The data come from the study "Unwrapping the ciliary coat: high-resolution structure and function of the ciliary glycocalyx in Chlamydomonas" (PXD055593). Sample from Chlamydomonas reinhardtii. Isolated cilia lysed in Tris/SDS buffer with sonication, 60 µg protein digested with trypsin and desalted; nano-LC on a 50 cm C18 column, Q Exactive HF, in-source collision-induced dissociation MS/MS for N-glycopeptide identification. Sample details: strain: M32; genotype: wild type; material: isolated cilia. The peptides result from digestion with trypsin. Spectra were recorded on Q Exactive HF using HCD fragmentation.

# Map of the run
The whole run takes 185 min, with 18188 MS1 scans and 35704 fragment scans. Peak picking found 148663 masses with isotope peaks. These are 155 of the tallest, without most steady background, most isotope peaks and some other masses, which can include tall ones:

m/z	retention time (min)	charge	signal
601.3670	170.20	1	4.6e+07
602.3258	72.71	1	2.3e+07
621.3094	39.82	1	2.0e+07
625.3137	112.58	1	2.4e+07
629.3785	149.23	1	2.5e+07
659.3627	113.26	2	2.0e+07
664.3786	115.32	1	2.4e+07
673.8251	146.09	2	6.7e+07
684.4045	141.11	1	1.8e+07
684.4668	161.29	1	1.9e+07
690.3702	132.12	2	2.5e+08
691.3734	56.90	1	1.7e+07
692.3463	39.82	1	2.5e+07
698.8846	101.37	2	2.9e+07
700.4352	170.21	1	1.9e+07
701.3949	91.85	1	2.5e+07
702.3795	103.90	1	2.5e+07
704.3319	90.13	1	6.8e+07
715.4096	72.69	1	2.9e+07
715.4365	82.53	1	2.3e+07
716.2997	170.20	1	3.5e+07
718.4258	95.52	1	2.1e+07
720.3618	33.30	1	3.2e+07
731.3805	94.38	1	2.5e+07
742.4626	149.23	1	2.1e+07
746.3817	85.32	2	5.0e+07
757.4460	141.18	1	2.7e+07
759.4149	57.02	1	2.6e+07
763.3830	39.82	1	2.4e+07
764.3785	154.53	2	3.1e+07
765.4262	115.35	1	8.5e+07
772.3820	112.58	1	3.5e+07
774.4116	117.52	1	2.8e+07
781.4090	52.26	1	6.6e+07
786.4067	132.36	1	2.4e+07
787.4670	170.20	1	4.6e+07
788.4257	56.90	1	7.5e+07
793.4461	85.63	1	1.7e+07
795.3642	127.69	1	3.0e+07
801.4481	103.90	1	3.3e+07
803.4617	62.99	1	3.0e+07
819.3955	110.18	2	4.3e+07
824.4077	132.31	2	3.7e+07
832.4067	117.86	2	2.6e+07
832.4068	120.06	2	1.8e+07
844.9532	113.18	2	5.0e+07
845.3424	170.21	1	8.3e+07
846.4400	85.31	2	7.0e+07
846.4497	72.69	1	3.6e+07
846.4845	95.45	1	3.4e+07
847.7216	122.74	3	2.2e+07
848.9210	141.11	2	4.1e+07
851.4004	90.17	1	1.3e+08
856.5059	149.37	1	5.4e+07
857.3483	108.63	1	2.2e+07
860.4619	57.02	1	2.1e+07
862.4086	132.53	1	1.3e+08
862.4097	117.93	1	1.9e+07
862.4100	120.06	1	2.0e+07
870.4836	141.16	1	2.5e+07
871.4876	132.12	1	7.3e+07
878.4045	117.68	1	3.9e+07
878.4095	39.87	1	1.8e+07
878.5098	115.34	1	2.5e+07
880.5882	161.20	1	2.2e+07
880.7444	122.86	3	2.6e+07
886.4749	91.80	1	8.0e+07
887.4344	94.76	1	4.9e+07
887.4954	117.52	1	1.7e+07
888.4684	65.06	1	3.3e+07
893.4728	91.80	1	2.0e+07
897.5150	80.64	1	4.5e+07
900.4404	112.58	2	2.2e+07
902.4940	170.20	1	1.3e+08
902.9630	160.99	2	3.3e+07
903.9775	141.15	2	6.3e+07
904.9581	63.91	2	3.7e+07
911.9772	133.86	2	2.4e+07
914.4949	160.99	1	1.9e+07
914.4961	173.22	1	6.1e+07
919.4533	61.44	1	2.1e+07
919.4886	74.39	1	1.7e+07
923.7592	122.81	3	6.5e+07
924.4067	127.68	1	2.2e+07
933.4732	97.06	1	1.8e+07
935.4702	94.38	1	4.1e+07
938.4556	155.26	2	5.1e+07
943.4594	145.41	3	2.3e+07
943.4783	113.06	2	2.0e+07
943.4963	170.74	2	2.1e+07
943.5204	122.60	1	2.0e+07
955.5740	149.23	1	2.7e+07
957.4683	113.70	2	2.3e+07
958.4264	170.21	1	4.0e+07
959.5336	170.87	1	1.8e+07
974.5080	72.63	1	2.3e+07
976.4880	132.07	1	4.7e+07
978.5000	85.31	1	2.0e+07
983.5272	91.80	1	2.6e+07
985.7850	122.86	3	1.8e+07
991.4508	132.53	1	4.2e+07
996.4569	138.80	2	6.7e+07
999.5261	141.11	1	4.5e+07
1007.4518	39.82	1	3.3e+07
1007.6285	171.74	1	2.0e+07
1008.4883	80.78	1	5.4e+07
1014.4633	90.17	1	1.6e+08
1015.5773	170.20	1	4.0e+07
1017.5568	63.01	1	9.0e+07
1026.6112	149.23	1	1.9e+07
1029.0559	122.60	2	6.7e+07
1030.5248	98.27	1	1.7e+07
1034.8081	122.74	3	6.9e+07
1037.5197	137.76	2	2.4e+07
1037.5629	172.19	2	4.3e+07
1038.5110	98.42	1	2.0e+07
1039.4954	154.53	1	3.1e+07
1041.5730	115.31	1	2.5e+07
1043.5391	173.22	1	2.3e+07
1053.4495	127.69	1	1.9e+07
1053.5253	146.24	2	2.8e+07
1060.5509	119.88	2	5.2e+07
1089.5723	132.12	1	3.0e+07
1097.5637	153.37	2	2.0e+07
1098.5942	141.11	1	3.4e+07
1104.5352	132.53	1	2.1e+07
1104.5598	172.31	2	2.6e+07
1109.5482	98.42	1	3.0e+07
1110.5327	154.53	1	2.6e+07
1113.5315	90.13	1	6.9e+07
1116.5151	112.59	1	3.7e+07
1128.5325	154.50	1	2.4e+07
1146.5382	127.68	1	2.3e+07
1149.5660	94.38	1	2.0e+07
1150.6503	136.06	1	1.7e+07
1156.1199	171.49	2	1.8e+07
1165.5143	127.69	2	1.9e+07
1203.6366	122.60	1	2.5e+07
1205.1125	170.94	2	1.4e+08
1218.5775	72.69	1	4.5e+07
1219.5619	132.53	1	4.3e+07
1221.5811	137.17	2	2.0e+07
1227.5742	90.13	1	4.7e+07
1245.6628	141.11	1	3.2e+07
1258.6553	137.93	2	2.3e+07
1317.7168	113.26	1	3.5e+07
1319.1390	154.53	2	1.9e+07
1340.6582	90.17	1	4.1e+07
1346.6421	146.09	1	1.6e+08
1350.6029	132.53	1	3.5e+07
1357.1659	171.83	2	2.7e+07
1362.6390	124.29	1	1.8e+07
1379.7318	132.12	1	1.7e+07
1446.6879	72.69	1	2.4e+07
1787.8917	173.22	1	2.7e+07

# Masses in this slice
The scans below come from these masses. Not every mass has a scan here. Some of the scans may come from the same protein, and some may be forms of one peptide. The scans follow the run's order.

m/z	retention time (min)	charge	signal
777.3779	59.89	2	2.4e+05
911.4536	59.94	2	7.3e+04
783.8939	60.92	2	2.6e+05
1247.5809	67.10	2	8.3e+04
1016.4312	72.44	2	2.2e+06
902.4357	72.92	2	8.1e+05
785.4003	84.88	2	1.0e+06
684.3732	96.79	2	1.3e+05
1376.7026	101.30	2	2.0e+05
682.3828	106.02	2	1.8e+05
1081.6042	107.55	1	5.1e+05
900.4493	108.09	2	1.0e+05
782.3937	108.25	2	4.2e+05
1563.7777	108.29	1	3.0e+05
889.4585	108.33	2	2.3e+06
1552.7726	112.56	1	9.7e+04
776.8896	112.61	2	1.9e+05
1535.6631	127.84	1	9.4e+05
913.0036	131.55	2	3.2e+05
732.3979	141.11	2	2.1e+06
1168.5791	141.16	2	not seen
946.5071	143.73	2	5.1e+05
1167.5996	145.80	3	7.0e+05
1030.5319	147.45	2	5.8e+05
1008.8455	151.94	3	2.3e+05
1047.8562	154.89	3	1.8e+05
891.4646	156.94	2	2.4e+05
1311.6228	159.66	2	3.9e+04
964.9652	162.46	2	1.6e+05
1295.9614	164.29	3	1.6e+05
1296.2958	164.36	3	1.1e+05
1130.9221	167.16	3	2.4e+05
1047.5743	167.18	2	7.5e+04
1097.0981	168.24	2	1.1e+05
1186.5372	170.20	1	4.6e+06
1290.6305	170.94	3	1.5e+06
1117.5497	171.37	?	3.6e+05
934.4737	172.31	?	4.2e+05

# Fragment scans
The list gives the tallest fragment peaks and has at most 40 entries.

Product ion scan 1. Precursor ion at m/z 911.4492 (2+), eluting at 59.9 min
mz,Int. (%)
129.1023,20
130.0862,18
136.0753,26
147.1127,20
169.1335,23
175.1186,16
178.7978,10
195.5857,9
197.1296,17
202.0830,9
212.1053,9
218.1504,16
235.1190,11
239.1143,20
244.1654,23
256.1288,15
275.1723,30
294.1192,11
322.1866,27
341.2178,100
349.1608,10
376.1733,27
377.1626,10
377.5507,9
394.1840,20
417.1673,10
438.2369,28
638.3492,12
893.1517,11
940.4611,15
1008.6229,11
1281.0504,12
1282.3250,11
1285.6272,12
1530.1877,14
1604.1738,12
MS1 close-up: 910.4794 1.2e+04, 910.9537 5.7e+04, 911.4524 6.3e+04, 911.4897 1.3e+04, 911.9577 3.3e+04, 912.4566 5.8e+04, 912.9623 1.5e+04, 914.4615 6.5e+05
Peak assignments:
147.1127 → y1 +K
218.1504 → y2 +A
275.1723 → y3 +G
438.2369 → y4 +Y
638.3492 → y6 +SI
394.1840 → b3 +QQH
129.1023 → y1-H2O
130.0862 → y1-NH3
239.1143 → b2-H2O
376.1733 → b3-H2O
377.1626 → b3-NH3
136.0753 → Imm-Y
Matches:
#1 QQHPVYQTSNSIYGAK with an M+1 precursor 60%
#2 QQHPVYQTSN(deam)SIYGAK 20%
#3 QQHPVYQ(deam)TSNSIYGAK 10%
Source protein: Uncharacterized protein (CHLRE_12g485000v5, A8JHR6)

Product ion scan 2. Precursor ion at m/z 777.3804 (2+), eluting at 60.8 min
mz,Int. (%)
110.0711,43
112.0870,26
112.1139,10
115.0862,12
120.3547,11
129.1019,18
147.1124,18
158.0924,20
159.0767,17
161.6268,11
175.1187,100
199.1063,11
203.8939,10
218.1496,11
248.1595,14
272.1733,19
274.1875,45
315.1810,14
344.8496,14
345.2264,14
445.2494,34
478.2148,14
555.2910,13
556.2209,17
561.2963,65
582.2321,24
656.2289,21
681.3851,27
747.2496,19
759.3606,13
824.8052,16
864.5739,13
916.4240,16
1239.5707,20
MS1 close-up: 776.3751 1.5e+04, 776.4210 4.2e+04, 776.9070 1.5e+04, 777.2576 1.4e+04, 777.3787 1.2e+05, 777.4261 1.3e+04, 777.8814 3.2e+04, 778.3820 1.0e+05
Peak assignments:
175.1187 → y1 +R
445.2494 → y4 +AAQ
916.4240 → y8
1239.5707 → y11 +PPE
159.0767 → b2 +SA
315.1810 → b3 +R
158.0924 → y1-NH3
112.0870 → Imm-R-NH3
Matches:
#1 SARPPEPC(cam)VDAAQR 75%
Source protein: Uncharacterized protein (CHLRE_12g485000v5, A8JHR6), if the peptide is right

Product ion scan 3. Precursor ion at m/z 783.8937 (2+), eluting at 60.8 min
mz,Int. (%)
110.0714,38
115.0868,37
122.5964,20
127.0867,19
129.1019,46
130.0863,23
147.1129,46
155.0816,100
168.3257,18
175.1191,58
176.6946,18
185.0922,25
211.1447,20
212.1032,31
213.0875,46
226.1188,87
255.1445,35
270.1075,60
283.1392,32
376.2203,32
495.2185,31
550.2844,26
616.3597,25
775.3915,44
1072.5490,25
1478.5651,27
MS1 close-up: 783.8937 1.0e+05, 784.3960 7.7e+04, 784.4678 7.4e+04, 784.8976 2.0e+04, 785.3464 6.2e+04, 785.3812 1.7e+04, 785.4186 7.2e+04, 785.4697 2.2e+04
Peak assignments:
147.1129 → y1 +K
376.2203 → y3 +TQ
550.2844 → y5 +SS
775.3915 → y7 +PQ
1072.5490 → y10 +PLS
155.0816 → b2 +PG
226.1188 → b3 +A
283.1392 → b4 +G
495.2185 → b6 +PD
129.1019 → y1-H2O
130.0863 → y1-NH3
127.0867 → a2
255.1445 → a4
185.0922 → internal SP
211.1447 → internal PL
213.0875 → internal PD
270.1075 → internal GPD
Matches:
#1 PGAGPDPLSPQSSTQK 99%
Source protein: Uncharacterized protein (CHLRE_03g161550v5, A8IFZ1)

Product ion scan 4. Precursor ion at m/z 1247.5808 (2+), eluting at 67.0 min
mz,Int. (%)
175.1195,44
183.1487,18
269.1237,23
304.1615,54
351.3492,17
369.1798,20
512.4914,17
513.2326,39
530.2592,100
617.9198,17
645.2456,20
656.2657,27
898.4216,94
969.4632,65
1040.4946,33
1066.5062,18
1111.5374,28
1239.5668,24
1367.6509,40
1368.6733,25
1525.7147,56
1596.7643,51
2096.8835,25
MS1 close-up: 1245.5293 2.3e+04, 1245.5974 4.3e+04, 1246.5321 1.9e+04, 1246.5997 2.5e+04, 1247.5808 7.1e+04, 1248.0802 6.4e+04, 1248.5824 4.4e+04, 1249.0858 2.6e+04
Peak assignments:
175.1195 → y1 +R
304.1615 → y2 +E
530.2592 → y4 +PE
898.4216 → y8
969.4632 → y9 +A
1040.4946 → y10 +A
1111.5374 → y11 +A
1367.6509 → y15
1596.7643 → y18 +AGT
1525.7147 → b20
513.2326 → y4-NH3
183.1487 → a2
269.1237 → internal PGGG
369.1798 → internal PAAE
Matches:
#1 LPGGGGAGSDEAGTGAGAAAAPAAEPEER 90%
Source protein: Lebercilin domain-containing protein (CHLRE_14g612750v5, A0A2K3CXC7)

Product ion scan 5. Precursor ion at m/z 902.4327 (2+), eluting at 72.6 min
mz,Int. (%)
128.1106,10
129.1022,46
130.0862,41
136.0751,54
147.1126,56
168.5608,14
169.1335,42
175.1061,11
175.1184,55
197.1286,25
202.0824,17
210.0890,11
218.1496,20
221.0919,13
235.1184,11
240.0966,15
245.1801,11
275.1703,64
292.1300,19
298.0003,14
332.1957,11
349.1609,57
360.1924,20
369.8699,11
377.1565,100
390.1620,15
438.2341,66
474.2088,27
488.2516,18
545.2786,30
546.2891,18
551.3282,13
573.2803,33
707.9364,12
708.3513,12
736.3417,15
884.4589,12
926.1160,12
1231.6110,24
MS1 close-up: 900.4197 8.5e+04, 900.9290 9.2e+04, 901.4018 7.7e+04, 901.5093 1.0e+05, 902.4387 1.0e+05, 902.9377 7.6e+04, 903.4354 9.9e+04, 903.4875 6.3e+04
Peak assignments:
147.1126 → y1 +K
218.1496 → y2 +A
275.1703 → y3 +G
438.2341 → y4 +Y
240.0966 → b2 +(pyro)-QQ
377.1565 → b3 +H
474.2088 → b4 +P
573.2803 → b5 +V
736.3417 → b6 +Y
129.1022 → y1-H2O
130.0862 → y1-NH3
349.1609 → a3
545.2786 → a5
169.1335 → internal PV-CO
197.1286 → internal PV
202.0824 → internal SN
221.0919 → internal YG
235.1184 → internal HP
292.1300 → internal YQ
360.1924 → internal PVY
390.1620 → internal TSNS
488.2516 → internal PVYQ
136.0751 → Imm-Y
Matches:
#1 (pyro)-QQHPVYQTSNSIYGAK 99%
Source protein: Uncharacterized protein (CHLRE_12g485000v5, A8JHR6)

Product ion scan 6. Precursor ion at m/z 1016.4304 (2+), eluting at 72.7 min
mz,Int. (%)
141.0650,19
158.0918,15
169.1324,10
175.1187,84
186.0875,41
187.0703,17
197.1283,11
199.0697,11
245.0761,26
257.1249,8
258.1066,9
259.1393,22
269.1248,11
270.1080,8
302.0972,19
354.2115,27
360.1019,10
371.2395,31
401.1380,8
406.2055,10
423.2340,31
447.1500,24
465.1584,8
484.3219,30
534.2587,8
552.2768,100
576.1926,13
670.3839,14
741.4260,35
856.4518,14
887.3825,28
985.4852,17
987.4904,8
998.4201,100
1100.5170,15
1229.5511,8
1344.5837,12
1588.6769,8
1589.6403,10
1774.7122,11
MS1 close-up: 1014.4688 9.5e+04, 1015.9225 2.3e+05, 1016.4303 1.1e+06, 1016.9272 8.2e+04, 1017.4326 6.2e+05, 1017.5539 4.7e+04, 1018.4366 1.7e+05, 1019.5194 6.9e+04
Peak assignments:
175.1187 → y1 +R
371.2395 → y3 +PV
484.3219 → y4 +L
670.3839 → y6 +GE
741.4260 → y7 +A
856.4518 → y8 +D
985.4852 → y9 +E
1100.5170 → y10 +D
1229.5511 → y11 +E
1344.5837 → y12 +D
1588.6769 → y14 +DE
1774.7122 → y16 +GE
186.0875 → b3 +GGA
257.1249 → b4 +A
354.2115 → y3-NH3
158.0918 → a3
169.1324 → internal PV-CO
187.0703 → internal GE
197.1283 → internal PV
245.0761 → internal ED
258.1066 → internal AGE
302.0972 → internal GED
360.1019 → internal DED
Matches:
#1 GGAAGEDEDEDEDAGELPVR with an M+1 precursor 99%
Source protein: Cilia- and flagella-associated protein 74 (CFAP74, D4P3R7)

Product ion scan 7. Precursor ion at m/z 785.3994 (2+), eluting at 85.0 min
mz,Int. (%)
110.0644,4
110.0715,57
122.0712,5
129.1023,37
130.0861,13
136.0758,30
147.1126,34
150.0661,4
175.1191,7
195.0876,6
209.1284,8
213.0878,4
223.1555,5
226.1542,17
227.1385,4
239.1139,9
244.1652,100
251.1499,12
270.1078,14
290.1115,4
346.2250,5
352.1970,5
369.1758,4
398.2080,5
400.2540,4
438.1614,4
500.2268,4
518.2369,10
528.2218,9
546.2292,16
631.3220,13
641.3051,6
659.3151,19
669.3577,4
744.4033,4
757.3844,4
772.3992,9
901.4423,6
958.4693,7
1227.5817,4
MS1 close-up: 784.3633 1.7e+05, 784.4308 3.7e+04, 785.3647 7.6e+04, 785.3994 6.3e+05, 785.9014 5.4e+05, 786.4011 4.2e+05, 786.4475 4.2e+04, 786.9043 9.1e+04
Peak assignments:
147.1126 → y1 +K
244.1652 → y2 +P
400.2540 → y4 +GV
669.3577 → y7 +GPD
546.2292 → b5
659.3151 → b6 +L
772.3992 → b7 +I
901.4423 → b8 +E
958.4693 → b9 +G
129.1023 → y1-H2O
130.0861 → y1-NH3
226.1542 → y2-H2O
227.1385 → y2-NH3
290.1115 → b3-H2O
528.2218 → b5-H2O
641.3051 → b6-H2O
518.2369 → a5
631.3220 → a6
744.4033 → a7
213.0878 → internal PD
223.1555 → internal HL-CO
239.1139 → internal TH
251.1499 → internal HL
270.1078 → internal GPD
352.1970 → internal THL
369.1758 → internal PDGV
110.0715 → Imm-H
136.0758 → Imm-Y
Matches:
#1 GSYTHLIEGPDGVPK 99%
Source protein: Uncharacterized protein (CHLRE_12g485000v5, A8JHR6)

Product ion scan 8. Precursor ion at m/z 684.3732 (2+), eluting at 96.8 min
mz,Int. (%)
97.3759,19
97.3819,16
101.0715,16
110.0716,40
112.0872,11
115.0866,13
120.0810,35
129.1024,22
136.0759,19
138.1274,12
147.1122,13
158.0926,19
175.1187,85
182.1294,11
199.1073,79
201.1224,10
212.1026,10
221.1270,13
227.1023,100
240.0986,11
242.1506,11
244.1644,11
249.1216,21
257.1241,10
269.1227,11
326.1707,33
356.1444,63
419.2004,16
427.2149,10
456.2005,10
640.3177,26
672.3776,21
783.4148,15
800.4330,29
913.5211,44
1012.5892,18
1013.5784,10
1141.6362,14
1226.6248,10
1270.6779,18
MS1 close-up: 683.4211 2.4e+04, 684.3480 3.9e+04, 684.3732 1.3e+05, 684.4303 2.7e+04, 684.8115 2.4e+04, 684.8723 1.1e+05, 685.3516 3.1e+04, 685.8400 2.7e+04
Peak assignments:
175.1187 → y1 +R
672.3776 → y5
800.4330 → y6 +Q
913.5211 → y7 +L
1012.5892 → y8 +V
1141.6362 → y9 +E
1270.6779 → y10 +E
227.1023 → b2 +PE
356.1444 → b3 +E
158.0926 → y1-NH3
783.4148 → y6-NH3
199.1073 → a2
242.1506 → internal LQ
257.1241 → internal QQ
101.0715 → Imm-Q
112.0872 → Imm-R-NH3
Matches:
#1 PEEVLQQQLQR 99%
Source protein: Cilia- and flagella-associated protein 74 (CFAP74, D4P3R7)

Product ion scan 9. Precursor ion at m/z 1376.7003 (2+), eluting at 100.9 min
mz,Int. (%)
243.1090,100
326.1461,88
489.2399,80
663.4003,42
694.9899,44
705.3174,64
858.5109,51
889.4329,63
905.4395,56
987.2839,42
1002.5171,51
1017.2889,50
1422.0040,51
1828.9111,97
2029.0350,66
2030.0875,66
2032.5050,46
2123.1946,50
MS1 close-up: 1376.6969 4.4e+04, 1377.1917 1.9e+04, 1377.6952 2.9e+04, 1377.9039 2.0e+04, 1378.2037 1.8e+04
Peak assignments:
489.2399 → y4
705.3174 → y6 +SE
889.4329 → y8 +AL
1002.5171 → y9 +L
1828.9111 → y16
2029.0350 → y18 +TV
243.1090 → b2 +NQ
326.1461 → b3-H2O
905.4395 → b8-H2O
Matches:
#1 NQTLEHTVTQQQNQVLALSEANER with an M+1 precursor 90%
Source protein: Lebercilin domain-containing protein (CHLRE_14g612750v5, A0A2K3CXC7)

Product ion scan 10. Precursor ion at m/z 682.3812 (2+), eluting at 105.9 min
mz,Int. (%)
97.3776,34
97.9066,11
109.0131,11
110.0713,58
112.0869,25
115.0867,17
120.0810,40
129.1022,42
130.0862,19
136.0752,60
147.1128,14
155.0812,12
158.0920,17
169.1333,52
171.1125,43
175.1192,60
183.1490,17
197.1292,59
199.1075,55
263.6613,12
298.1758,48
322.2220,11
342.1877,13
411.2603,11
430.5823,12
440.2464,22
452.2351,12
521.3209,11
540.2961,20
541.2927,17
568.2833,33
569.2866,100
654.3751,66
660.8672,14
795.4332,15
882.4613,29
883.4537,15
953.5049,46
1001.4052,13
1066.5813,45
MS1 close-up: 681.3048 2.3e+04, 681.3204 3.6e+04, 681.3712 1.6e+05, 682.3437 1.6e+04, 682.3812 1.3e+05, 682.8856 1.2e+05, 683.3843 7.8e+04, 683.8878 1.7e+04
Peak assignments:
175.1192 → y1 +R
795.4332 → y7
882.4613 → y8 +S
953.5049 → y9 +A
1066.5813 → y10 +L
199.1075 → b2 +TP
298.1758 → b3 +V
411.2603 → b4 +L
158.0920 → y1-NH3
171.1125 → a2
112.0869 → Imm-R-NH3
136.0752 → Imm-Y
Matches:
#1 TPVLASSVTYIGR 99%
Source protein: YHYH domain-containing protein (CHLRE_10g437000v5, A0A2K3DA91)

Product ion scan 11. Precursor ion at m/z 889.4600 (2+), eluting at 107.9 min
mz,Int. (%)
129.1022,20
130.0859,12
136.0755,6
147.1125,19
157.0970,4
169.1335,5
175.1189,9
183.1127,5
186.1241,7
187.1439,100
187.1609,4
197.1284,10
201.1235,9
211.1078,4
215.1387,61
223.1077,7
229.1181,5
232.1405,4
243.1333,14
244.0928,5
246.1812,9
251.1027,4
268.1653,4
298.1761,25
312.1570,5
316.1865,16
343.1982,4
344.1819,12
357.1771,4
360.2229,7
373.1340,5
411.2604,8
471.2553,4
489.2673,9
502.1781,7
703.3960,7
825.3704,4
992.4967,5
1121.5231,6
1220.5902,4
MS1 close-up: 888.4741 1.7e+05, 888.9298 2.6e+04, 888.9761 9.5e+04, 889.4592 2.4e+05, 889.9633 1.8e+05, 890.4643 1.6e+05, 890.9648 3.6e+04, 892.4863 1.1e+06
Peak assignments:
147.1125 → y1 +K
246.1812 → y2 +V
360.2229 → y3 +N
489.2673 → y4 +E
703.3960 → y6 +TI
992.4967 → y9 +SSD
1121.5231 → y10 +E
1220.5902 → y11 +V
215.1387 → b2 +TI
316.1865 → b3 +T
129.1022 → y1-H2O
130.0859 → y1-NH3
343.1982 → y3-NH3
471.2553 → y4-H2O
197.1284 → b2-H2O
298.1761 → b3-H2O
411.2604 → b4-H2O
187.1439 → a2
201.1235 → internal EV-CO
211.1078 → internal EV-H2O
229.1181 → internal EV
243.1333 → internal LE
244.0928 → internal EN
344.1819 → internal TLE
357.1771 → internal IEN
Matches:
#1 TITLEVESSDTIENVK 99%
Source protein: Ubiquitin-ribosomal protein eL40z fusion protein (UBI1, P0CH11)

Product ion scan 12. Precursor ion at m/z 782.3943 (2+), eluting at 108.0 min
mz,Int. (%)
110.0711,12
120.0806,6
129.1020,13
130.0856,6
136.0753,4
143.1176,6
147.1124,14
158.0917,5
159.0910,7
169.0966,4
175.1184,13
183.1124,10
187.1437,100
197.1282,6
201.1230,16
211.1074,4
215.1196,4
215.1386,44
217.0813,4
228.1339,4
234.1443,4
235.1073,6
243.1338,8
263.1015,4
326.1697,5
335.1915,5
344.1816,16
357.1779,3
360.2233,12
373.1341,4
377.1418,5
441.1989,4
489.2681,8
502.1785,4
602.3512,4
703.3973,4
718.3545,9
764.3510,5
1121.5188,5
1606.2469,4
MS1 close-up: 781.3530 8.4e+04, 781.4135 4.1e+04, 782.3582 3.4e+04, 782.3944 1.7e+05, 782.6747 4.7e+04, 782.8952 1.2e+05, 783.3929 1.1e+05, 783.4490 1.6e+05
Relative to scan 11, the neutral mass is about 214.13 Da lighter. Shared peaks include that scan's b2, y1, y3, y4, y6 and y10.
Peak assignments:
147.1124 → y1 +K
360.2233 → y3 +NV
489.2681 → y4 +E
602.3512 → y5 +I
703.3973 → y6 +T
1121.5188 → y10
215.1386 → b2 +TL
344.1816 → b3 +E
129.1020 → y1-H2O
130.0856 → y1-NH3
197.1282 → b2-H2O
326.1697 → b3-H2O
187.1437 → a2
217.0813 → internal ES
243.1338 → internal LE
357.1779 → internal IEN
Matches:
#1 TLEVESSDTIENVK 99%
Source protein: Ubiquitin-ribosomal protein eL40z fusion protein (UBI1, P0CH11)

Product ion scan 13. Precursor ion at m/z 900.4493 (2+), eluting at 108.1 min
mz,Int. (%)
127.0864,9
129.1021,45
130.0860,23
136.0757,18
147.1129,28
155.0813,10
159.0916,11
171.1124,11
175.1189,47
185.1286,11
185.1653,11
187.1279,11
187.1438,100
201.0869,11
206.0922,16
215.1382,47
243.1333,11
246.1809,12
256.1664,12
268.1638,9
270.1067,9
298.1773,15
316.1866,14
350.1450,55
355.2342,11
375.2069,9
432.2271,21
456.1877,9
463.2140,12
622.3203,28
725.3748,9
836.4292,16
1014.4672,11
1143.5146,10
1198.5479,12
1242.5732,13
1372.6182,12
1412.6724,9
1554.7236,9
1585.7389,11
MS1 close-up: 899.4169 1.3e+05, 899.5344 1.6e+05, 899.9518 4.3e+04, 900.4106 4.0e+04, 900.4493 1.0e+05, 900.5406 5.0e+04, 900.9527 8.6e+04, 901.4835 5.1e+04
Relative to scan 11, the neutral mass is about 21.98 Da heavier. The peaks in common include that scan's b2, b3, y1 and y2. Shifted by that mass: that scan's y9 to 1014.4672, y10 to 1143.5146, y11 to 1242.5732.
Peak assignments:
147.1129 → y1 +K
246.1809 → y2 +V
1014.4672 → y9
1143.5146 → y10 +E
1242.5732 → y11 +V
1585.7389 → y14 +TLE
215.1382 → b2 +TI
316.1866 → b3 +T
1198.5479 → b11
1554.7236 → b14 +IEN
129.1021 → y1-H2O
130.0860 → y1-NH3
298.1773 → b3-H2O
187.1438 → a2
243.1333 → internal LE
Matches:
#1 TITLEVESSDTIENVK with a sodium ion in place of a proton (+21.982 Da); the site is not settled 90%
Source protein: Ubiquitin-ribosomal protein eL40z fusion protein (UBI1, P0CH11)

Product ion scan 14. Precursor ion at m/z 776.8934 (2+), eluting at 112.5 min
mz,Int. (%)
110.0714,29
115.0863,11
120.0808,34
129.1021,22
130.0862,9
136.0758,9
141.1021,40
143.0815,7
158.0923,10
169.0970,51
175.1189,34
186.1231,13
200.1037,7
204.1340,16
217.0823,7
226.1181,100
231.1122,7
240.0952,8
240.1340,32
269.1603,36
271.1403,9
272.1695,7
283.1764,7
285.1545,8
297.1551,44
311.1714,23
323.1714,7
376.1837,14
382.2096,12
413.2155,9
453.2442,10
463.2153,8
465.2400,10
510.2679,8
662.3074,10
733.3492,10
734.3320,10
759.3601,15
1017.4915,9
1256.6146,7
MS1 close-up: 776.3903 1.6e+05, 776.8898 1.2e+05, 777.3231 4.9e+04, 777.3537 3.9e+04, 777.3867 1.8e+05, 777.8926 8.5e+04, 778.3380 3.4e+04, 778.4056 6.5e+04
Peak assignments:
204.1340 → y2 +GK
376.1837 → y4 +GD
463.2153 → y5 +S
662.3074 → y8 +GAA
733.3492 → y9 +A
1017.4915 → y13
1256.6146 → y16 +PAA
169.0970 → b2 +PA
226.1181 → b3 +G
297.1551 → b4 +A
465.2400 → b6 +PA
129.1021 → y1-H2O
130.0862 → y1-NH3
186.1231 → y2-H2O
141.1021 → a2
269.1603 → a4
115.0863 → internal AA-CO
143.0815 → internal AA
200.1037 → internal AGA
240.1340 → internal APA
271.1403 → internal AAAG
285.1545 → internal AAAA
311.1714 → internal APAA
382.2096 → internal PAAAA
453.2442 → internal PAAAAA
Matches:
#1 PAGAPAAAAAAAGAASGDGK 99%
Source protein: Uncharacterized protein (CHLRE_03g161550v5, A8IFZ1)

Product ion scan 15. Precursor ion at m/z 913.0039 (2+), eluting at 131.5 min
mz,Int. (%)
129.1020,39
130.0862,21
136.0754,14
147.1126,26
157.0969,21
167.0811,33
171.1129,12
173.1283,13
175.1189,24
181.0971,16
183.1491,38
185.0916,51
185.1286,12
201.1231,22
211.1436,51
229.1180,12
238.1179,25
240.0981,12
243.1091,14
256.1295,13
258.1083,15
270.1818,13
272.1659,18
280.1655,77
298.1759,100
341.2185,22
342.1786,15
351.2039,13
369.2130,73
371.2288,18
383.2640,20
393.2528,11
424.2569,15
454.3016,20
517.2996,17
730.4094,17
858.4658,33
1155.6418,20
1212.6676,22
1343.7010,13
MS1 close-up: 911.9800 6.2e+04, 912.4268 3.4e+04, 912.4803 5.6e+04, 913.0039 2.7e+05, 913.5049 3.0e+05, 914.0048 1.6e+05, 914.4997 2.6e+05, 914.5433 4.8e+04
Peak assignments:
147.1126 → y1 +K
517.2996 → y4 +EQL
730.4094 → y6 +NV
858.4658 → y8 +GA
1155.6418 → y11 +PTV
1212.6676 → y12 +G
1343.7010 → y13 +M
211.1436 → b2 +LP
298.1759 → b3 +S
129.1020 → y1-H2O
130.0862 → y1-NH3
371.2288 → y3-NH3
280.1655 → b3-H2O
393.2528 → b4-H2O
183.1491 → a2
270.1818 → a3
157.0969 → internal VG
167.0811 → internal PS-H2O
173.1283 → internal SL-CO
185.0916 → internal PS
185.1286 → internal LA
201.1231 → internal SL
229.1180 → internal VE
238.1179 → internal GPT-H2O
240.0981 → internal EQ-H2O
243.1091 → internal GAN
256.1295 → internal GPT
258.1083 → internal EQ
342.1786 → internal VGAN
369.2130 → internal PSLA
Matches:
#1 LPSLAMGPTVGANVEQLK 99%
Source protein: Cilia- and flagella-associated protein 74 (CFAP74, D4P3R7)

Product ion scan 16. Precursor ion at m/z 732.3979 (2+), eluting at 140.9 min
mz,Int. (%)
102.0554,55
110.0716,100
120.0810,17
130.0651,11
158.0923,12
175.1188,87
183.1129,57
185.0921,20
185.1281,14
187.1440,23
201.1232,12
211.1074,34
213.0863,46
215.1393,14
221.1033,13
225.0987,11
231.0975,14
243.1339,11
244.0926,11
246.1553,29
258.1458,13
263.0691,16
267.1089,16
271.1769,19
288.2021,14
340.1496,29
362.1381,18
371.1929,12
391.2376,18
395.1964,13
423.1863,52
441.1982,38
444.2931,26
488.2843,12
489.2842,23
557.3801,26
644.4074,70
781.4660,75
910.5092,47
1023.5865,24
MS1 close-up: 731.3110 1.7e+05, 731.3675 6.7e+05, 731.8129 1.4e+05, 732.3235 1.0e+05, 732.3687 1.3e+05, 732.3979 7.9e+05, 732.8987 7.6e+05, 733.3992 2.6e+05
Peak assignments:
175.1188 → y1 +R
288.2021 → y2 +L
444.2931 → y4 +GV
557.3801 → y5 +L
644.4074 → y6 +S
781.4660 → y7 +H
391.2376 → y7(2+)
910.5092 → y8 +E
1023.5865 → y9 +L
211.1074 → b2 +(pyro)-QV
340.1496 → b3 +E
441.1982 → b4 +T
158.0923 → y1-NH3
271.1769 → y2-NH3
423.1863 → b4-H2O
183.1129 → a2
187.1440 → internal TL-CO
201.1232 → internal SL
213.0863 → internal ET-H2O
215.1393 → internal TL
225.0987 → internal HS
231.0975 → internal ET
243.1339 → internal LE
258.1458 → internal SLG
267.1089 → internal EH
102.0554 → Imm-E
110.0716 → Imm-H
Matches:
#1 (pyro)-QVETLEHSLGVLR 99%
Source protein: Lebercilin domain-containing protein (CHLRE_14g612750v5, A0A2K3CXC7)

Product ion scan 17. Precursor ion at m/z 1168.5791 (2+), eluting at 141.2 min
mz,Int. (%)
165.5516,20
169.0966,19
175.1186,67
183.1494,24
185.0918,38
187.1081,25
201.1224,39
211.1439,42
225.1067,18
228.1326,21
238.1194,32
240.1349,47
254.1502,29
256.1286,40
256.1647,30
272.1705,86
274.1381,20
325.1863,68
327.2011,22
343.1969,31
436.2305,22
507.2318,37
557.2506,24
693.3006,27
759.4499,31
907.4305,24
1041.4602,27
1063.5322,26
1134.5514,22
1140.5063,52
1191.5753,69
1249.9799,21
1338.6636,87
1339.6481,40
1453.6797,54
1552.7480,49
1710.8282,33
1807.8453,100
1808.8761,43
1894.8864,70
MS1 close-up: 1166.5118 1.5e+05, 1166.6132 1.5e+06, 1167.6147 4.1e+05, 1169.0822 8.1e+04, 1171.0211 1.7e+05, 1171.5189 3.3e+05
Peak assignments:
175.1186 → y1 +R
507.2318 → y4 +C(cam)AT
693.3006 → y6 +GE
907.4305 → y8 +TL
1063.5322 → y10 +GV
1134.5514 → y11 +A
1191.5753 → y12 +G
1338.6636 → y13 +F
1453.6797 → y14 +D
1552.7480 → y15 +V
1710.8282 → y17 +SA
1807.8453 → y18 +P
1894.8864 → y19 +S
256.1647 → b3 +AAL
343.1969 → b4 +S
325.1863 → b4-H2O
169.0966 → internal SV-H2O
185.0918 → internal SP
187.1081 → internal SV
201.1224 → internal LS
228.1326 → internal AGV
238.1194 → internal PSA-H2O
256.1286 → internal PSA
274.1381 → internal SVS
Matches:
#1 AALSVSPSAVDFGAGVTLGEC(cam)ATR 99%
Source protein: Cilia- and flagella-associated protein 74 (CFAP74, D4P3R7)

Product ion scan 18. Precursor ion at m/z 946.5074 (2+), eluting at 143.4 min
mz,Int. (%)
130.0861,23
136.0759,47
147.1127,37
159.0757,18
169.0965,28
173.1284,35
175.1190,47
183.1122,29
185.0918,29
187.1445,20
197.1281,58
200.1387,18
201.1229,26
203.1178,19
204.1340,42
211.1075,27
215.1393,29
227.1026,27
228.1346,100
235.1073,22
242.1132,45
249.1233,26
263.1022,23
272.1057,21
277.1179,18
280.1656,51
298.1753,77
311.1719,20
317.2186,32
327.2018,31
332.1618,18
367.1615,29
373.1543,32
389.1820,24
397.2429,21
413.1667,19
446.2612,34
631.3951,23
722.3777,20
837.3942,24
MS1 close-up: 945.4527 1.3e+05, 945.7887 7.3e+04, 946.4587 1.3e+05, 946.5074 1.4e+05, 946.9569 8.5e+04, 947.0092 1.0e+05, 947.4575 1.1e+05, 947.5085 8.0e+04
Peak assignments:
147.1127 → y1 +K
204.1340 → y2 +G
317.2186 → y3 +L
446.2612 → y4 +E
722.3777 → y6 +FE
837.3942 → y7 +D
215.1393 → b2 +LT
130.0861 → y1-NH3
197.1281 → b2-H2O
298.1753 → b3-H2O
397.2429 → b4-H2O
187.1445 → a2
327.2018 → internal VQV
Matches:
#1 LTTVQVVQSVDFEELGK 90%
Source protein: Uncharacterized protein (CHLRE_03g161550v5, A8IFZ1)

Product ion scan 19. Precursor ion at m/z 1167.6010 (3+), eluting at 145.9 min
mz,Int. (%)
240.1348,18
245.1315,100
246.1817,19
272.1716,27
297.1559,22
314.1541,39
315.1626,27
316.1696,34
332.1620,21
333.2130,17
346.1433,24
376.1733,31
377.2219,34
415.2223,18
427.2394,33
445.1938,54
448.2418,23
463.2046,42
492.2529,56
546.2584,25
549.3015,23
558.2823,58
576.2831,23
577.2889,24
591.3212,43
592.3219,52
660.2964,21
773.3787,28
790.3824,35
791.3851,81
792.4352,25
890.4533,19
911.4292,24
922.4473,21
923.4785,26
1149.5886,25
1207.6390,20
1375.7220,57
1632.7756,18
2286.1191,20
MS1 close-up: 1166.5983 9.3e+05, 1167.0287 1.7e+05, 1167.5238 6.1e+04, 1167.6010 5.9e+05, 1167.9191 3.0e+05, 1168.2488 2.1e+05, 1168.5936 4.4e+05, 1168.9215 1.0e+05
Peak assignments:
246.1817 → y2 +VK
333.2130 → y3 +S
448.2418 → y4 +D
1207.6390 → y12
1375.7220 → y14 +PA
2286.1191 → y25
245.1315 → b2 +LM
316.1696 → b3 +A
240.1348 → internal AAP
297.1559 → internal PAAG
415.2223 → internal LDSV
Matches:
#1 LMAATALDAAGSAAPAAGGEGGEGKPAAGGFSNLLDSVK 60%
Source protein: Uncharacterized protein (CHLRE_03g161550v5, A8IFZ1), if the peptide is right

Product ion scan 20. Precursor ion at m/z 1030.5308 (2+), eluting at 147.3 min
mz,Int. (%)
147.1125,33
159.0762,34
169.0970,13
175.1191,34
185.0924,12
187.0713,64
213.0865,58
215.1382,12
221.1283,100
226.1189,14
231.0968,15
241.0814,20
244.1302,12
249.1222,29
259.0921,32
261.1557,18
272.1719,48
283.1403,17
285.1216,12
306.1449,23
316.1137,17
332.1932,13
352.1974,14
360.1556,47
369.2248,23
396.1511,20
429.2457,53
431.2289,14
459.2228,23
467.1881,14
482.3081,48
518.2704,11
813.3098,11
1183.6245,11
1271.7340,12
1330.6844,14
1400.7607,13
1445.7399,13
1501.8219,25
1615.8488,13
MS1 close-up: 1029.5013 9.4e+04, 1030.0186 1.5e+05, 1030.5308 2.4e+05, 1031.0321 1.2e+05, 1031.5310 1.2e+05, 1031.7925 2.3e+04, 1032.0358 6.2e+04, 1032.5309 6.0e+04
Peak assignments:
175.1191 → y1 +R
272.1719 → y2 +P
369.2248 → y3 +P
482.3081 → y4 +L
1183.6245 → y11
1445.7399 → y13 +DF
352.1974 → y3-NH3
Matches:
#1 QSGGTALDFTVSEVADLPPR 90%
Source protein: Lebercilin domain-containing protein (CHLRE_14g612750v5, A0A2K3CXC7)

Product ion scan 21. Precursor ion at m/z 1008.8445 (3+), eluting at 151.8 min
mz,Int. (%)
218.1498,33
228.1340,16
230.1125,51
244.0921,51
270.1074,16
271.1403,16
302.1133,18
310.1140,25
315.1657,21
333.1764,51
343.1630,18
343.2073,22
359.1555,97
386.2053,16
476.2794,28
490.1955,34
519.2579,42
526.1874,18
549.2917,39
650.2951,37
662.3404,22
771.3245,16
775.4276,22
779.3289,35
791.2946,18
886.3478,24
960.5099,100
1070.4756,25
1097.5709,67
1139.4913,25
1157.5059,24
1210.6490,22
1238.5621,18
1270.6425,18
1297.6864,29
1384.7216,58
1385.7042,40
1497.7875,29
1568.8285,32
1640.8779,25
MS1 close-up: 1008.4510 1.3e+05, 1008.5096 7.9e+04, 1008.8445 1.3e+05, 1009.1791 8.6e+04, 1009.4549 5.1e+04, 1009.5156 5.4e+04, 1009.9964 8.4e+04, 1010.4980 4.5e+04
Peak assignments:
476.2794 → y4
662.3404 → y6 +GE
775.4276 → y7 +L
960.5099 → y9 +GQ
1097.5709 → y10 +H
549.2917 → y10(2+)
1210.6490 → y11 +L
1297.6864 → y12 +S
1384.7216 → y13 +S
1497.7875 → y14 +L
1568.8285 → y15 +A
771.3245 → b8
886.3478 → b9 +D
1070.4756 → b11 +LA
1157.5059 → b12 +S
244.0921 → b3-H2O
343.1630 → b4-H2O
1139.4913 → b12-H2O
1238.5621 → b13-H2O
228.1340 → internal VQ
271.1403 → internal QAA
310.1140 → internal GHD
315.1657 → internal SVQ
386.2053 → internal ASVQ
Matches:
#1 SSSVSEGHDLASVQAALSSLHGQLGELSTR with an M+1 precursor 90%
Source protein: Uncharacterized protein (CHLRE_03g161550v5, A8IFZ1)

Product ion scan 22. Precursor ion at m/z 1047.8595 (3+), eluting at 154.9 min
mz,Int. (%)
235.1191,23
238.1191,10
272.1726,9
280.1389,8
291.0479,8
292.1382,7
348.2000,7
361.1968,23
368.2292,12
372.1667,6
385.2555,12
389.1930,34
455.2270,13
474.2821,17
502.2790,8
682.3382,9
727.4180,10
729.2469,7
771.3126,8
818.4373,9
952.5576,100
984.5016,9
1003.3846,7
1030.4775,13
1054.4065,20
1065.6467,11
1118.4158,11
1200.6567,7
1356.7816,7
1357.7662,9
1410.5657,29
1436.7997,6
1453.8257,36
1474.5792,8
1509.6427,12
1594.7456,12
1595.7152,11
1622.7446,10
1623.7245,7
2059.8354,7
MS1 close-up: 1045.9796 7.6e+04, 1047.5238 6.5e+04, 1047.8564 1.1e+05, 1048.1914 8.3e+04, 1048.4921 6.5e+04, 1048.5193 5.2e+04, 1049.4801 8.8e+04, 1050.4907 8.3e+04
Peak assignments:
385.2555 → y3 +PIR
952.5576 → y8
1065.6467 → y9 +I
1356.7816 → y12 +GPH
1453.8257 → y13 +P
727.4180 → y13(2+)
368.2292 → y3-NH3
1436.7997 → y13-NH3
292.1382 → internal GPH
389.1930 → internal PGPH
455.2270 → internal PTQQ
502.2790 → internal PGPHI
682.3382 → internal PLDQLD
Matches:
#1 C(cam)MAC(cam)DRPLDQLDVLPGPHIPTQQLPIR with an M+1 precursor 35%
#2 C(cam)MAC(cam)DRPLDQ(deam)LDVLPGPHIPTQQLPIR 25%
Source protein: Uncharacterized protein (CHLRE_03g161550v5, A8IFZ1), if the peptide is right

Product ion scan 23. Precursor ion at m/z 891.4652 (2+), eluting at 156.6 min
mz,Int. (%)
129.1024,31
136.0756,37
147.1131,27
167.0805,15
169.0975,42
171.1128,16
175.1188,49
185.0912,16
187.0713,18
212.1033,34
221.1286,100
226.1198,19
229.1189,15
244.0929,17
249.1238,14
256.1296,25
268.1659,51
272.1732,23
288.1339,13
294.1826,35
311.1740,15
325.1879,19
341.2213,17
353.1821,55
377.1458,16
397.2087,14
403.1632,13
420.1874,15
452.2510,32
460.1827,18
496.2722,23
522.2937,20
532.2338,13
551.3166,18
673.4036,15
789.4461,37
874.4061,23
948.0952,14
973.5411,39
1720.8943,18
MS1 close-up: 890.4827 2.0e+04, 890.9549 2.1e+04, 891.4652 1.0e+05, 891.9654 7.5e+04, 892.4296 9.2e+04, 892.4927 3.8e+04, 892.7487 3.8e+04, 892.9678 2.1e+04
Peak assignments:
147.1131 → y1 +K
294.1826 → y2 +F
522.2937 → y4 +VE
789.4461 → y7 +PAV
973.5411 → y9 +PS
249.1238 → b2 +TF
129.1024 → y1-H2O
288.1339 → b3-H2O
460.1827 → b5-H2O
221.1286 → a2
244.0929 → internal GDA
256.1296 → internal SPA
268.1659 → internal PAV
353.1821 → internal PSPA
377.1458 → internal FGGD
452.2510 → internal PSPAV
551.3166 → internal PSPAVV
Matches:
#1 TFGGDAFLPSPAVVEFK 90%
Source protein: Cilia- and flagella-associated protein 74 (CFAP74, D4P3R7)

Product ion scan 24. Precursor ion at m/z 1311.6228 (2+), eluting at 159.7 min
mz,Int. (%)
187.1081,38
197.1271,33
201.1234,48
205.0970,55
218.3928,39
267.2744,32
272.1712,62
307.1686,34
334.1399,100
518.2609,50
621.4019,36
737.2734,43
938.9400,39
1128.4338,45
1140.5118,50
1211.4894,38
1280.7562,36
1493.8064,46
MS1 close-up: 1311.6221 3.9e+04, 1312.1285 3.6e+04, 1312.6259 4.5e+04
Peak assignments:
1140.5118 → y10
205.0970 → b2 +GF
334.1399 → b3 +E
518.2609 → b5 +LA
Matches:
#1 GFELAIVPSPNQDNPLMDGYTTDK 60%
Source protein: superoxide dismutase (MSD3, A8J3M8), if the peptide is right

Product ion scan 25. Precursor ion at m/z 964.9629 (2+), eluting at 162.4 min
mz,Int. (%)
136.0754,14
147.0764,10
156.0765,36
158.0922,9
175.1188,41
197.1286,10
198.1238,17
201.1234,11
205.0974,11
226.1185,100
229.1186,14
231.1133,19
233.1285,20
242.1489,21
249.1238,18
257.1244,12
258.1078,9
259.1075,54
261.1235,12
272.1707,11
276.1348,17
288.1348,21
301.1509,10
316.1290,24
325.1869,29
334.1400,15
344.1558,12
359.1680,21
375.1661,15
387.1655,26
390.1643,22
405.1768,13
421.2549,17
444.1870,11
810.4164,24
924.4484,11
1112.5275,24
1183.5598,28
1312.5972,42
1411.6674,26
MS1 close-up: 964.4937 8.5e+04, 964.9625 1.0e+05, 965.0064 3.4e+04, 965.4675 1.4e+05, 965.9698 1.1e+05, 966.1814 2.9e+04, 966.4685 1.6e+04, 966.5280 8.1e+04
Peak assignments:
175.1188 → y1 +R
421.2549 → y3 +VF
810.4164 → y6 +PYE
924.4484 → y7 +N
1112.5275 → y9 +GM
1183.5598 → y10 +A
1312.5972 → y11 +E
1411.6674 → y12 +V
334.1400 → b3 +EFG
405.1768 → b4 +A
158.0922 → y1-NH3
259.1075 → b2-H2O
316.1290 → b3-H2O
387.1655 → b4-H2O
249.1238 → a2
201.1234 → internal VE-CO
205.0974 → internal FG
229.1186 → internal VE
233.1285 → internal PY-CO
242.1489 → internal GAL
258.1078 → internal EAG
261.1235 → internal PY
276.1348 → internal FGA
375.1661 → internal NPY
390.1643 → internal PYE
136.0754 → Imm-Y
Matches:
#1 EFGALVEAGMNPYEVFR 99%
Source protein: Cilia- and flagella-associated protein 74 (CFAP74, D4P3R7)

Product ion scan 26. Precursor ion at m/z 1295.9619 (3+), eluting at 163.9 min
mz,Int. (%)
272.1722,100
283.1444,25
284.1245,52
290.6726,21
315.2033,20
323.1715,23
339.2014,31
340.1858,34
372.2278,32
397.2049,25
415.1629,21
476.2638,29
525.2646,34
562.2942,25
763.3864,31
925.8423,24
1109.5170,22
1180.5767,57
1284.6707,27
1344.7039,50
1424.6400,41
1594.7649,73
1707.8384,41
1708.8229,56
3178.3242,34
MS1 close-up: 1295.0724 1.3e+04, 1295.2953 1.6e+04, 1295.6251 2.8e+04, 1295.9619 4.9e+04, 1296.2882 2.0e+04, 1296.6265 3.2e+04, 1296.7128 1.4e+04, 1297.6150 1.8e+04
Peak assignments:
562.2942 → y5
1109.5170 → y10
1180.5767 → y11 +A
1424.6400 → y13 +ED
1594.7649 → y15 +GL
1707.8384 → y16 +L
283.1444 → b3-H2O
284.1245 → b3-NH3
340.1858 → internal PLE
415.1629 → internal PEGM
525.2646 → internal PLEGQ
Matches:
#1 GKDTLTYM(ox)AAPEGMPLEGQAVLGLEDAANAYQTASQR with an M+2 precursor 30%
#2 GKDTLTYMAAPEGM(ox)PLEGQAVLGLEDAANAYQTASQR with an M+2 precursor 25%
Source protein: Uncharacterized protein (CHLRE_12g485000v5, A8JHR6), if the peptide is right

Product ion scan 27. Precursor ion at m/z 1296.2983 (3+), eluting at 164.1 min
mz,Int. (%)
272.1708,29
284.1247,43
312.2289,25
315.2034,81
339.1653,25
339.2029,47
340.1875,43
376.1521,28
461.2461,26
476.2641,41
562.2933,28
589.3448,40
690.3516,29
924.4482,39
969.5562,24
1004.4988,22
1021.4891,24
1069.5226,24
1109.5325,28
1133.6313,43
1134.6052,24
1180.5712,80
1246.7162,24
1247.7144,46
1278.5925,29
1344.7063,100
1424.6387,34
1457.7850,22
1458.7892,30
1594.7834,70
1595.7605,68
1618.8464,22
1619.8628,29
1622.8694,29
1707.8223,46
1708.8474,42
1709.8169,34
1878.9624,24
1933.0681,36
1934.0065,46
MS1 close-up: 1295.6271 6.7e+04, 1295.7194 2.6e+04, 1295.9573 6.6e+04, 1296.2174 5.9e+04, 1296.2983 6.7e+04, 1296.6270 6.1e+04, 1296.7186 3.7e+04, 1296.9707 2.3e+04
Peak assignments:
461.2461 → y4
562.2933 → y5 +T
690.3516 → y6 +Q
924.4482 → y8 +AY
1109.5325 → y10 +AN
1180.5712 → y11 +A
1424.6387 → y13 +ED
1707.8223 → y16 +LGL
1278.5925 → b12
284.1247 → b3-NH3
340.1875 → internal PLE
Matches:
#1 GKDTLTYMAAPEGM(ox)PLEGQAVLGLEDAANAYQTASQR with an M+3 precursor 70%
#2 GKDTLTYM(ox)AAPEGMPLEGQAVLGLEDAANAYQTASQR with an M+3 precursor 20%
Source protein: Uncharacterized protein (CHLRE_12g485000v5, A8JHR6)

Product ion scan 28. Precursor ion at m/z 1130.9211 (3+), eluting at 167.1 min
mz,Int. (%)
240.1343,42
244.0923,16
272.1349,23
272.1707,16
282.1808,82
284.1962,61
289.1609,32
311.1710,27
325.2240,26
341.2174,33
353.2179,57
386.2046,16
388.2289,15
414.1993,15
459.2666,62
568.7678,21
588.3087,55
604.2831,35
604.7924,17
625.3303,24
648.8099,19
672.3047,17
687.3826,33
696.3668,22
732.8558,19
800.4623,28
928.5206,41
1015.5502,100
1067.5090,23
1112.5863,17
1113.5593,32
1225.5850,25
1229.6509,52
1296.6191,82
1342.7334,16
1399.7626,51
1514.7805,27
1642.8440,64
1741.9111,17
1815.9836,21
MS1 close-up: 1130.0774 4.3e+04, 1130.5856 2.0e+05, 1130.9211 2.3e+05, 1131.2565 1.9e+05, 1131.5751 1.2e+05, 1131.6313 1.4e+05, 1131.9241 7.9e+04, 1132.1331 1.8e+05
Peak assignments:
289.1609 → y2 +NR
388.2289 → y3 +V
459.2666 → y4 +A
588.3087 → y5 +E
687.3826 → y6 +V
800.4623 → y7 +L
928.5206 → y9 +GA
1015.5502 → y10 +S
1229.6509 → y12 +VD
1342.7334 → y13 +L
1399.7626 → y14 +G
1514.7805 → y15 +D
1642.8440 → y17 +GA
1741.9111 → y18 +V
625.3303 → b8
696.3668 → b9 +A
1067.5090 → b14
1225.5850 → b16 +SA
1296.6191 → b17 +A
272.1349 → y2-NH3
1113.5593 → y11-NH3
240.1343 → internal PAA
244.0923 → internal GDA
282.1808 → internal PAL
284.1962 → internal LAV
311.1710 → internal PAAA
341.2174 → internal LAVG
353.2179 → internal APAL
414.1993 → internal EAVN
Matches:
#1 AGVSPAAAAGGDAASAAPALAVGADGLVDSGALVEAVNR with an M+1 precursor 98%
Source protein: Uncharacterized protein (CHLRE_03g161550v5, A8IFZ1)

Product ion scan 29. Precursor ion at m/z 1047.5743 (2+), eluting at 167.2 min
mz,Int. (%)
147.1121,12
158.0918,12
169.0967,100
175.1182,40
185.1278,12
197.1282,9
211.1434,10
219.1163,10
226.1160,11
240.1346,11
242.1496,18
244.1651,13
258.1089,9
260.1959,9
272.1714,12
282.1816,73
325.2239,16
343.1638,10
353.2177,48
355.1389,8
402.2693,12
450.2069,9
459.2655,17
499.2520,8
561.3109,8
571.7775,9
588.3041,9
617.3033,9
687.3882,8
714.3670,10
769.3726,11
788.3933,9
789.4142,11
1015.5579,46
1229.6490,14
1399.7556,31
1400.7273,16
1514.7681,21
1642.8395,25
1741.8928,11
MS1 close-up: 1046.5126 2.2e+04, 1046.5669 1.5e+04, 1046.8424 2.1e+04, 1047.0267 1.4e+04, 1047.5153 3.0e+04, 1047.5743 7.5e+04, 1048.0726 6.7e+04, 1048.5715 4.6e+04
Peak assignments:
175.1182 → y1 +R
459.2655 → y4 +AVN
588.3041 → y5 +E
687.3882 → y6 +V
1015.5579 → y10
1229.6490 → y12 +VD
1399.7556 → y14 +GL
1514.7681 → y15 +D
1642.8395 → y17 +GA
1741.8928 → y18 +V
169.0967 → b2 +PA
282.1816 → b3 +L
353.2177 → b4 +A
158.0918 → y1-NH3
325.2239 → a4
185.1278 → internal AL
242.1496 → internal GAL
Matches:
#1 PALAVGADGLVDSGALVEAVNR 99%
Source protein: Uncharacterized protein (CHLRE_03g161550v5, A8IFZ1)

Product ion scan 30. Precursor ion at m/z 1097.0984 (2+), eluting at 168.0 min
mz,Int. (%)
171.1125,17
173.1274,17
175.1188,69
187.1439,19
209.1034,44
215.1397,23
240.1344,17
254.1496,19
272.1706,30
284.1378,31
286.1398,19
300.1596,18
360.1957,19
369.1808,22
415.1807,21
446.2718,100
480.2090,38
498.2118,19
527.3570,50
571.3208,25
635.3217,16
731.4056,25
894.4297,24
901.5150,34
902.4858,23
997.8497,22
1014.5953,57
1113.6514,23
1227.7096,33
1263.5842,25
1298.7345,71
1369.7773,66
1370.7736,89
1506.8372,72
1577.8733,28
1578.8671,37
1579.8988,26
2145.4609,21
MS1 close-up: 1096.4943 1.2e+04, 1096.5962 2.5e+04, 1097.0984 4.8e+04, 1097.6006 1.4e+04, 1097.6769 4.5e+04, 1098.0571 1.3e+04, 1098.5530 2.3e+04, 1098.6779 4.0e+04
Peak assignments:
175.1188 → y1 +R
446.2718 → y4 +VAT
731.4056 → y7 +GLD
901.5150 → y9 +AV
1014.5953 → y10 +L
1113.6514 → y11 +V
1227.7096 → y12 +N
1298.7345 → y13 +A
1369.7773 → y14 +A
1506.8372 → y15 +H
1577.8733 → y16 +A
300.1596 → b3 +EGL
415.1807 → b4 +D
894.4297 → b9
498.2118 → b5-H2O
171.1125 → internal GL
209.1034 → internal AH
286.1398 → internal GLD
1370.7736 → y14 iso1
1578.8671 → y16 iso1
Matches:
#1 EGLDTVAHAANVLAVGLDVATR with an M+1 precursor 99%
Source protein: Uncharacterized protein (CHLRE_03g161550v5, A8IFZ1)

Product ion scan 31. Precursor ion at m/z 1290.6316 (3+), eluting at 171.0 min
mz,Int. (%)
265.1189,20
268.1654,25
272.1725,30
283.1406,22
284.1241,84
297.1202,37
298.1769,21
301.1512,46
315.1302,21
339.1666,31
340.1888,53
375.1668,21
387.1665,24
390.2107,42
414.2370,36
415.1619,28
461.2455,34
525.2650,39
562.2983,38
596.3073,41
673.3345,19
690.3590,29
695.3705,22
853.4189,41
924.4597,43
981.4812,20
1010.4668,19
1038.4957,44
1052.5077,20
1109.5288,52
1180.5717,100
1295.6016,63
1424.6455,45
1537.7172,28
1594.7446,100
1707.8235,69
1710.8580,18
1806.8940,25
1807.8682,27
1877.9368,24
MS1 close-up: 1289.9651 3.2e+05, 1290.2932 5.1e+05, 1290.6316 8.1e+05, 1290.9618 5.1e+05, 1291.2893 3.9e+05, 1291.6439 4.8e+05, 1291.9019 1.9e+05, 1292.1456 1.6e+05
Peak assignments:
390.2107 → y3 +SQR
461.2455 → y4 +A
562.2983 → y5 +T
690.3590 → y6 +Q
853.4189 → y7 +Y
924.4597 → y8 +A
1038.4957 → y9 +N
1109.5288 → y10 +A
1180.5717 → y11 +A
1295.6016 → y12 +D
1424.6455 → y13 +E
1537.7172 → y14 +L
1594.7446 → y15 +G
1707.8235 → y16 +L
1806.8940 → y17 +V
1877.9368 → y18 +A
301.1512 → b3 +GKD
981.4812 → b9
1052.5077 → b10 +A
673.3345 → y6-NH3
283.1406 → b3-H2O
284.1241 → b3-NH3
265.1189 → internal TY
297.1202 → internal EGQ-H2O
315.1302 → internal EGQ
340.1888 → internal PLE
415.1619 → internal PEGM
525.2650 → internal PLEGQ
596.3073 → internal PLEGQA
Matches:
#1 GKDTLTYMAAPEGMPLEGQAVLGLEDAANAYQTASQR with an M+2 precursor 95%
Source protein: Uncharacterized protein (CHLRE_12g485000v5, A8JHR6)

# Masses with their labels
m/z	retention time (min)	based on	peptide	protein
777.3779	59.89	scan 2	SARPPEPC(cam)VDAAQR (uncertain)	Uncharacterized protein (A8JHR6), if the peptide is right
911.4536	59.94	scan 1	QQHPVYQTSNSIYGAK with an M+1 precursor (uncertain)	Uncharacterized protein (A8JHR6)
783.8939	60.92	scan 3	PGAGPDPLSPQSSTQK	Uncharacterized protein (A8IFZ1)
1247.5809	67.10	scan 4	LPGGGGAGSDEAGTGAGAAAAPAAEPEER	Lebercilin domain-containing protein (A0A2K3CXC7)
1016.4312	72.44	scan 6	GGAAGEDEDEDEDAGELPVR with an M+1 precursor	CFAP74
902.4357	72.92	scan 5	(pyro)-QQHPVYQTSNSIYGAK	Uncharacterized protein (A8JHR6)
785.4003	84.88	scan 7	GSYTHLIEGPDGVPK	Uncharacterized protein (A8JHR6)
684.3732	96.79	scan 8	PEEVLQQQLQR	CFAP74
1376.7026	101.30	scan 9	NQTLEHTVTQQQNQVLALSEANER with an M+1 precursor	Lebercilin domain-containing protein (A0A2K3CXC7)
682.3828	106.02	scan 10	TPVLASSVTYIGR	YHYH domain-containing protein (A0A2K3DA91)
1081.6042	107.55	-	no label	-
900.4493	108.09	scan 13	TITLEVESSDTIENVK with a sodium ion in place of a proton (+21.982 Da); the site is not settled	UBI1
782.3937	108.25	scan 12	TLEVESSDTIENVK	UBI1
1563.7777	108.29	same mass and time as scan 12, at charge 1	TLEVESSDTIENVK	UBI1
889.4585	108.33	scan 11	TITLEVESSDTIENVK	UBI1
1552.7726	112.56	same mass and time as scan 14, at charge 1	PAGAPAAAAAAAGAASGDGK	Uncharacterized protein (A8IFZ1)
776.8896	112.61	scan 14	PAGAPAAAAAAAGAASGDGK	Uncharacterized protein (A8IFZ1)
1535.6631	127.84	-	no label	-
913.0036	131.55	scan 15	LPSLAMGPTVGANVEQLK	CFAP74
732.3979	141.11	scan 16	(pyro)-QVETLEHSLGVLR	Lebercilin domain-containing protein (A0A2K3CXC7)
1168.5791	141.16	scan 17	AALSVSPSAVDFGAGVTLGEC(cam)ATR	CFAP74
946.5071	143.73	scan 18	LTTVQVVQSVDFEELGK	Uncharacterized protein (A8IFZ1)
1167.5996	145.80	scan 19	LMAATALDAAGSAAPAAGGEGGEGKPAAGGFSNLLDSVK (uncertain)	Uncharacterized protein (A8IFZ1), if the peptide is right
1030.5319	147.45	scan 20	QSGGTALDFTVSEVADLPPR	Lebercilin domain-containing protein (A0A2K3CXC7)
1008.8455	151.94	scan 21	SSSVSEGHDLASVQAALSSLHGQLGELSTR with an M+1 precursor	Uncharacterized protein (A8IFZ1)
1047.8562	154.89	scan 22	C(cam)MAC(cam)DRPLDQLDVLPGPHIPTQQLPIR with an M+1 precursor (only a guess)	Uncharacterized protein (A8IFZ1), if the peptide is right
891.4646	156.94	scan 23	TFGGDAFLPSPAVVEFK	CFAP74
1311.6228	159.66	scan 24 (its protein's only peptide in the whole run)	GFELAIVPSPNQDNPLMDGYTTDK (uncertain)	MSD3, if the peptide is right (rests on one peptide)
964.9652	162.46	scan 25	EFGALVEAGMNPYEVFR	CFAP74
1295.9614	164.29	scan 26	GKDTLTYM(ox)AAPEGMPLEGQAVLGLEDAANAYQTASQR with an M+2 precursor (only a guess)	Uncharacterized protein (A8JHR6), if the peptide is right
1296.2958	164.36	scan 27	GKDTLTYMAAPEGM(ox)PLEGQAVLGLEDAANAYQTASQR with an M+3 precursor (site uncertain)	Uncharacterized protein (A8JHR6)
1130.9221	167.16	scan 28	AGVSPAAAAGGDAASAAPALAVGADGLVDSGALVEAVNR with an M+1 precursor	Uncharacterized protein (A8IFZ1)
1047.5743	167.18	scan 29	PALAVGADGLVDSGALVEAVNR	Uncharacterized protein (A8IFZ1)
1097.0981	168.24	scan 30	EGLDTVAHAANVLAVGLDVATR with an M+1 precursor	Uncharacterized protein (A8IFZ1)
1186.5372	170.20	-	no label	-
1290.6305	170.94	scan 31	GKDTLTYMAAPEGMPLEGQAVLGLEDAANAYQTASQR with an M+2 precursor	Uncharacterized protein (A8JHR6)
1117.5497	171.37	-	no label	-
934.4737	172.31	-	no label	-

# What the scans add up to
- Scans 1, 5, 7, 27 and 31: 3 peptides of Uncharacterized protein (CHLRE_12g485000v5, A8JHR6). These scans cover residues 25-39, 160-196 and 408-423 of its 471 residues. Scans 2 and 26 may belong here too.
- Scans 3, 14, 18, 21, 28, 29 and 30: 7 peptides of Uncharacterized protein (CHLRE_03g161550v5, A8IFZ1). These scans cover residues 7-23, 211-249, 429-448, 521-550, 795-816 and 1010-1025 of its 1122 residues. Scans 19 and 22 may belong here too.
- Scans 4, 9, 16 and 20: 4 peptides of Lebercilin domain-containing protein (CHLRE_14g612750v5, A0A2K3CXC7). These scans cover residues 106-125, 147-170, 201-213 and 283-311 of its 589 residues.
- Scans 6, 8, 15, 17, 23 and 25: 6 peptides of Cilia- and flagella-associated protein 74 (CFAP74, D4P3R7). These scans cover residues 89-106, 350-366, 475-485, 602-618, 709-732 and 1268-1287 of its 1940 residues.
- Scans 11, 12 and 13: 2 peptides of Ubiquitin-ribosomal protein eL40z fusion protein (UBI1, P0CH11). These scans cover residues 12-27 of its 128 residues.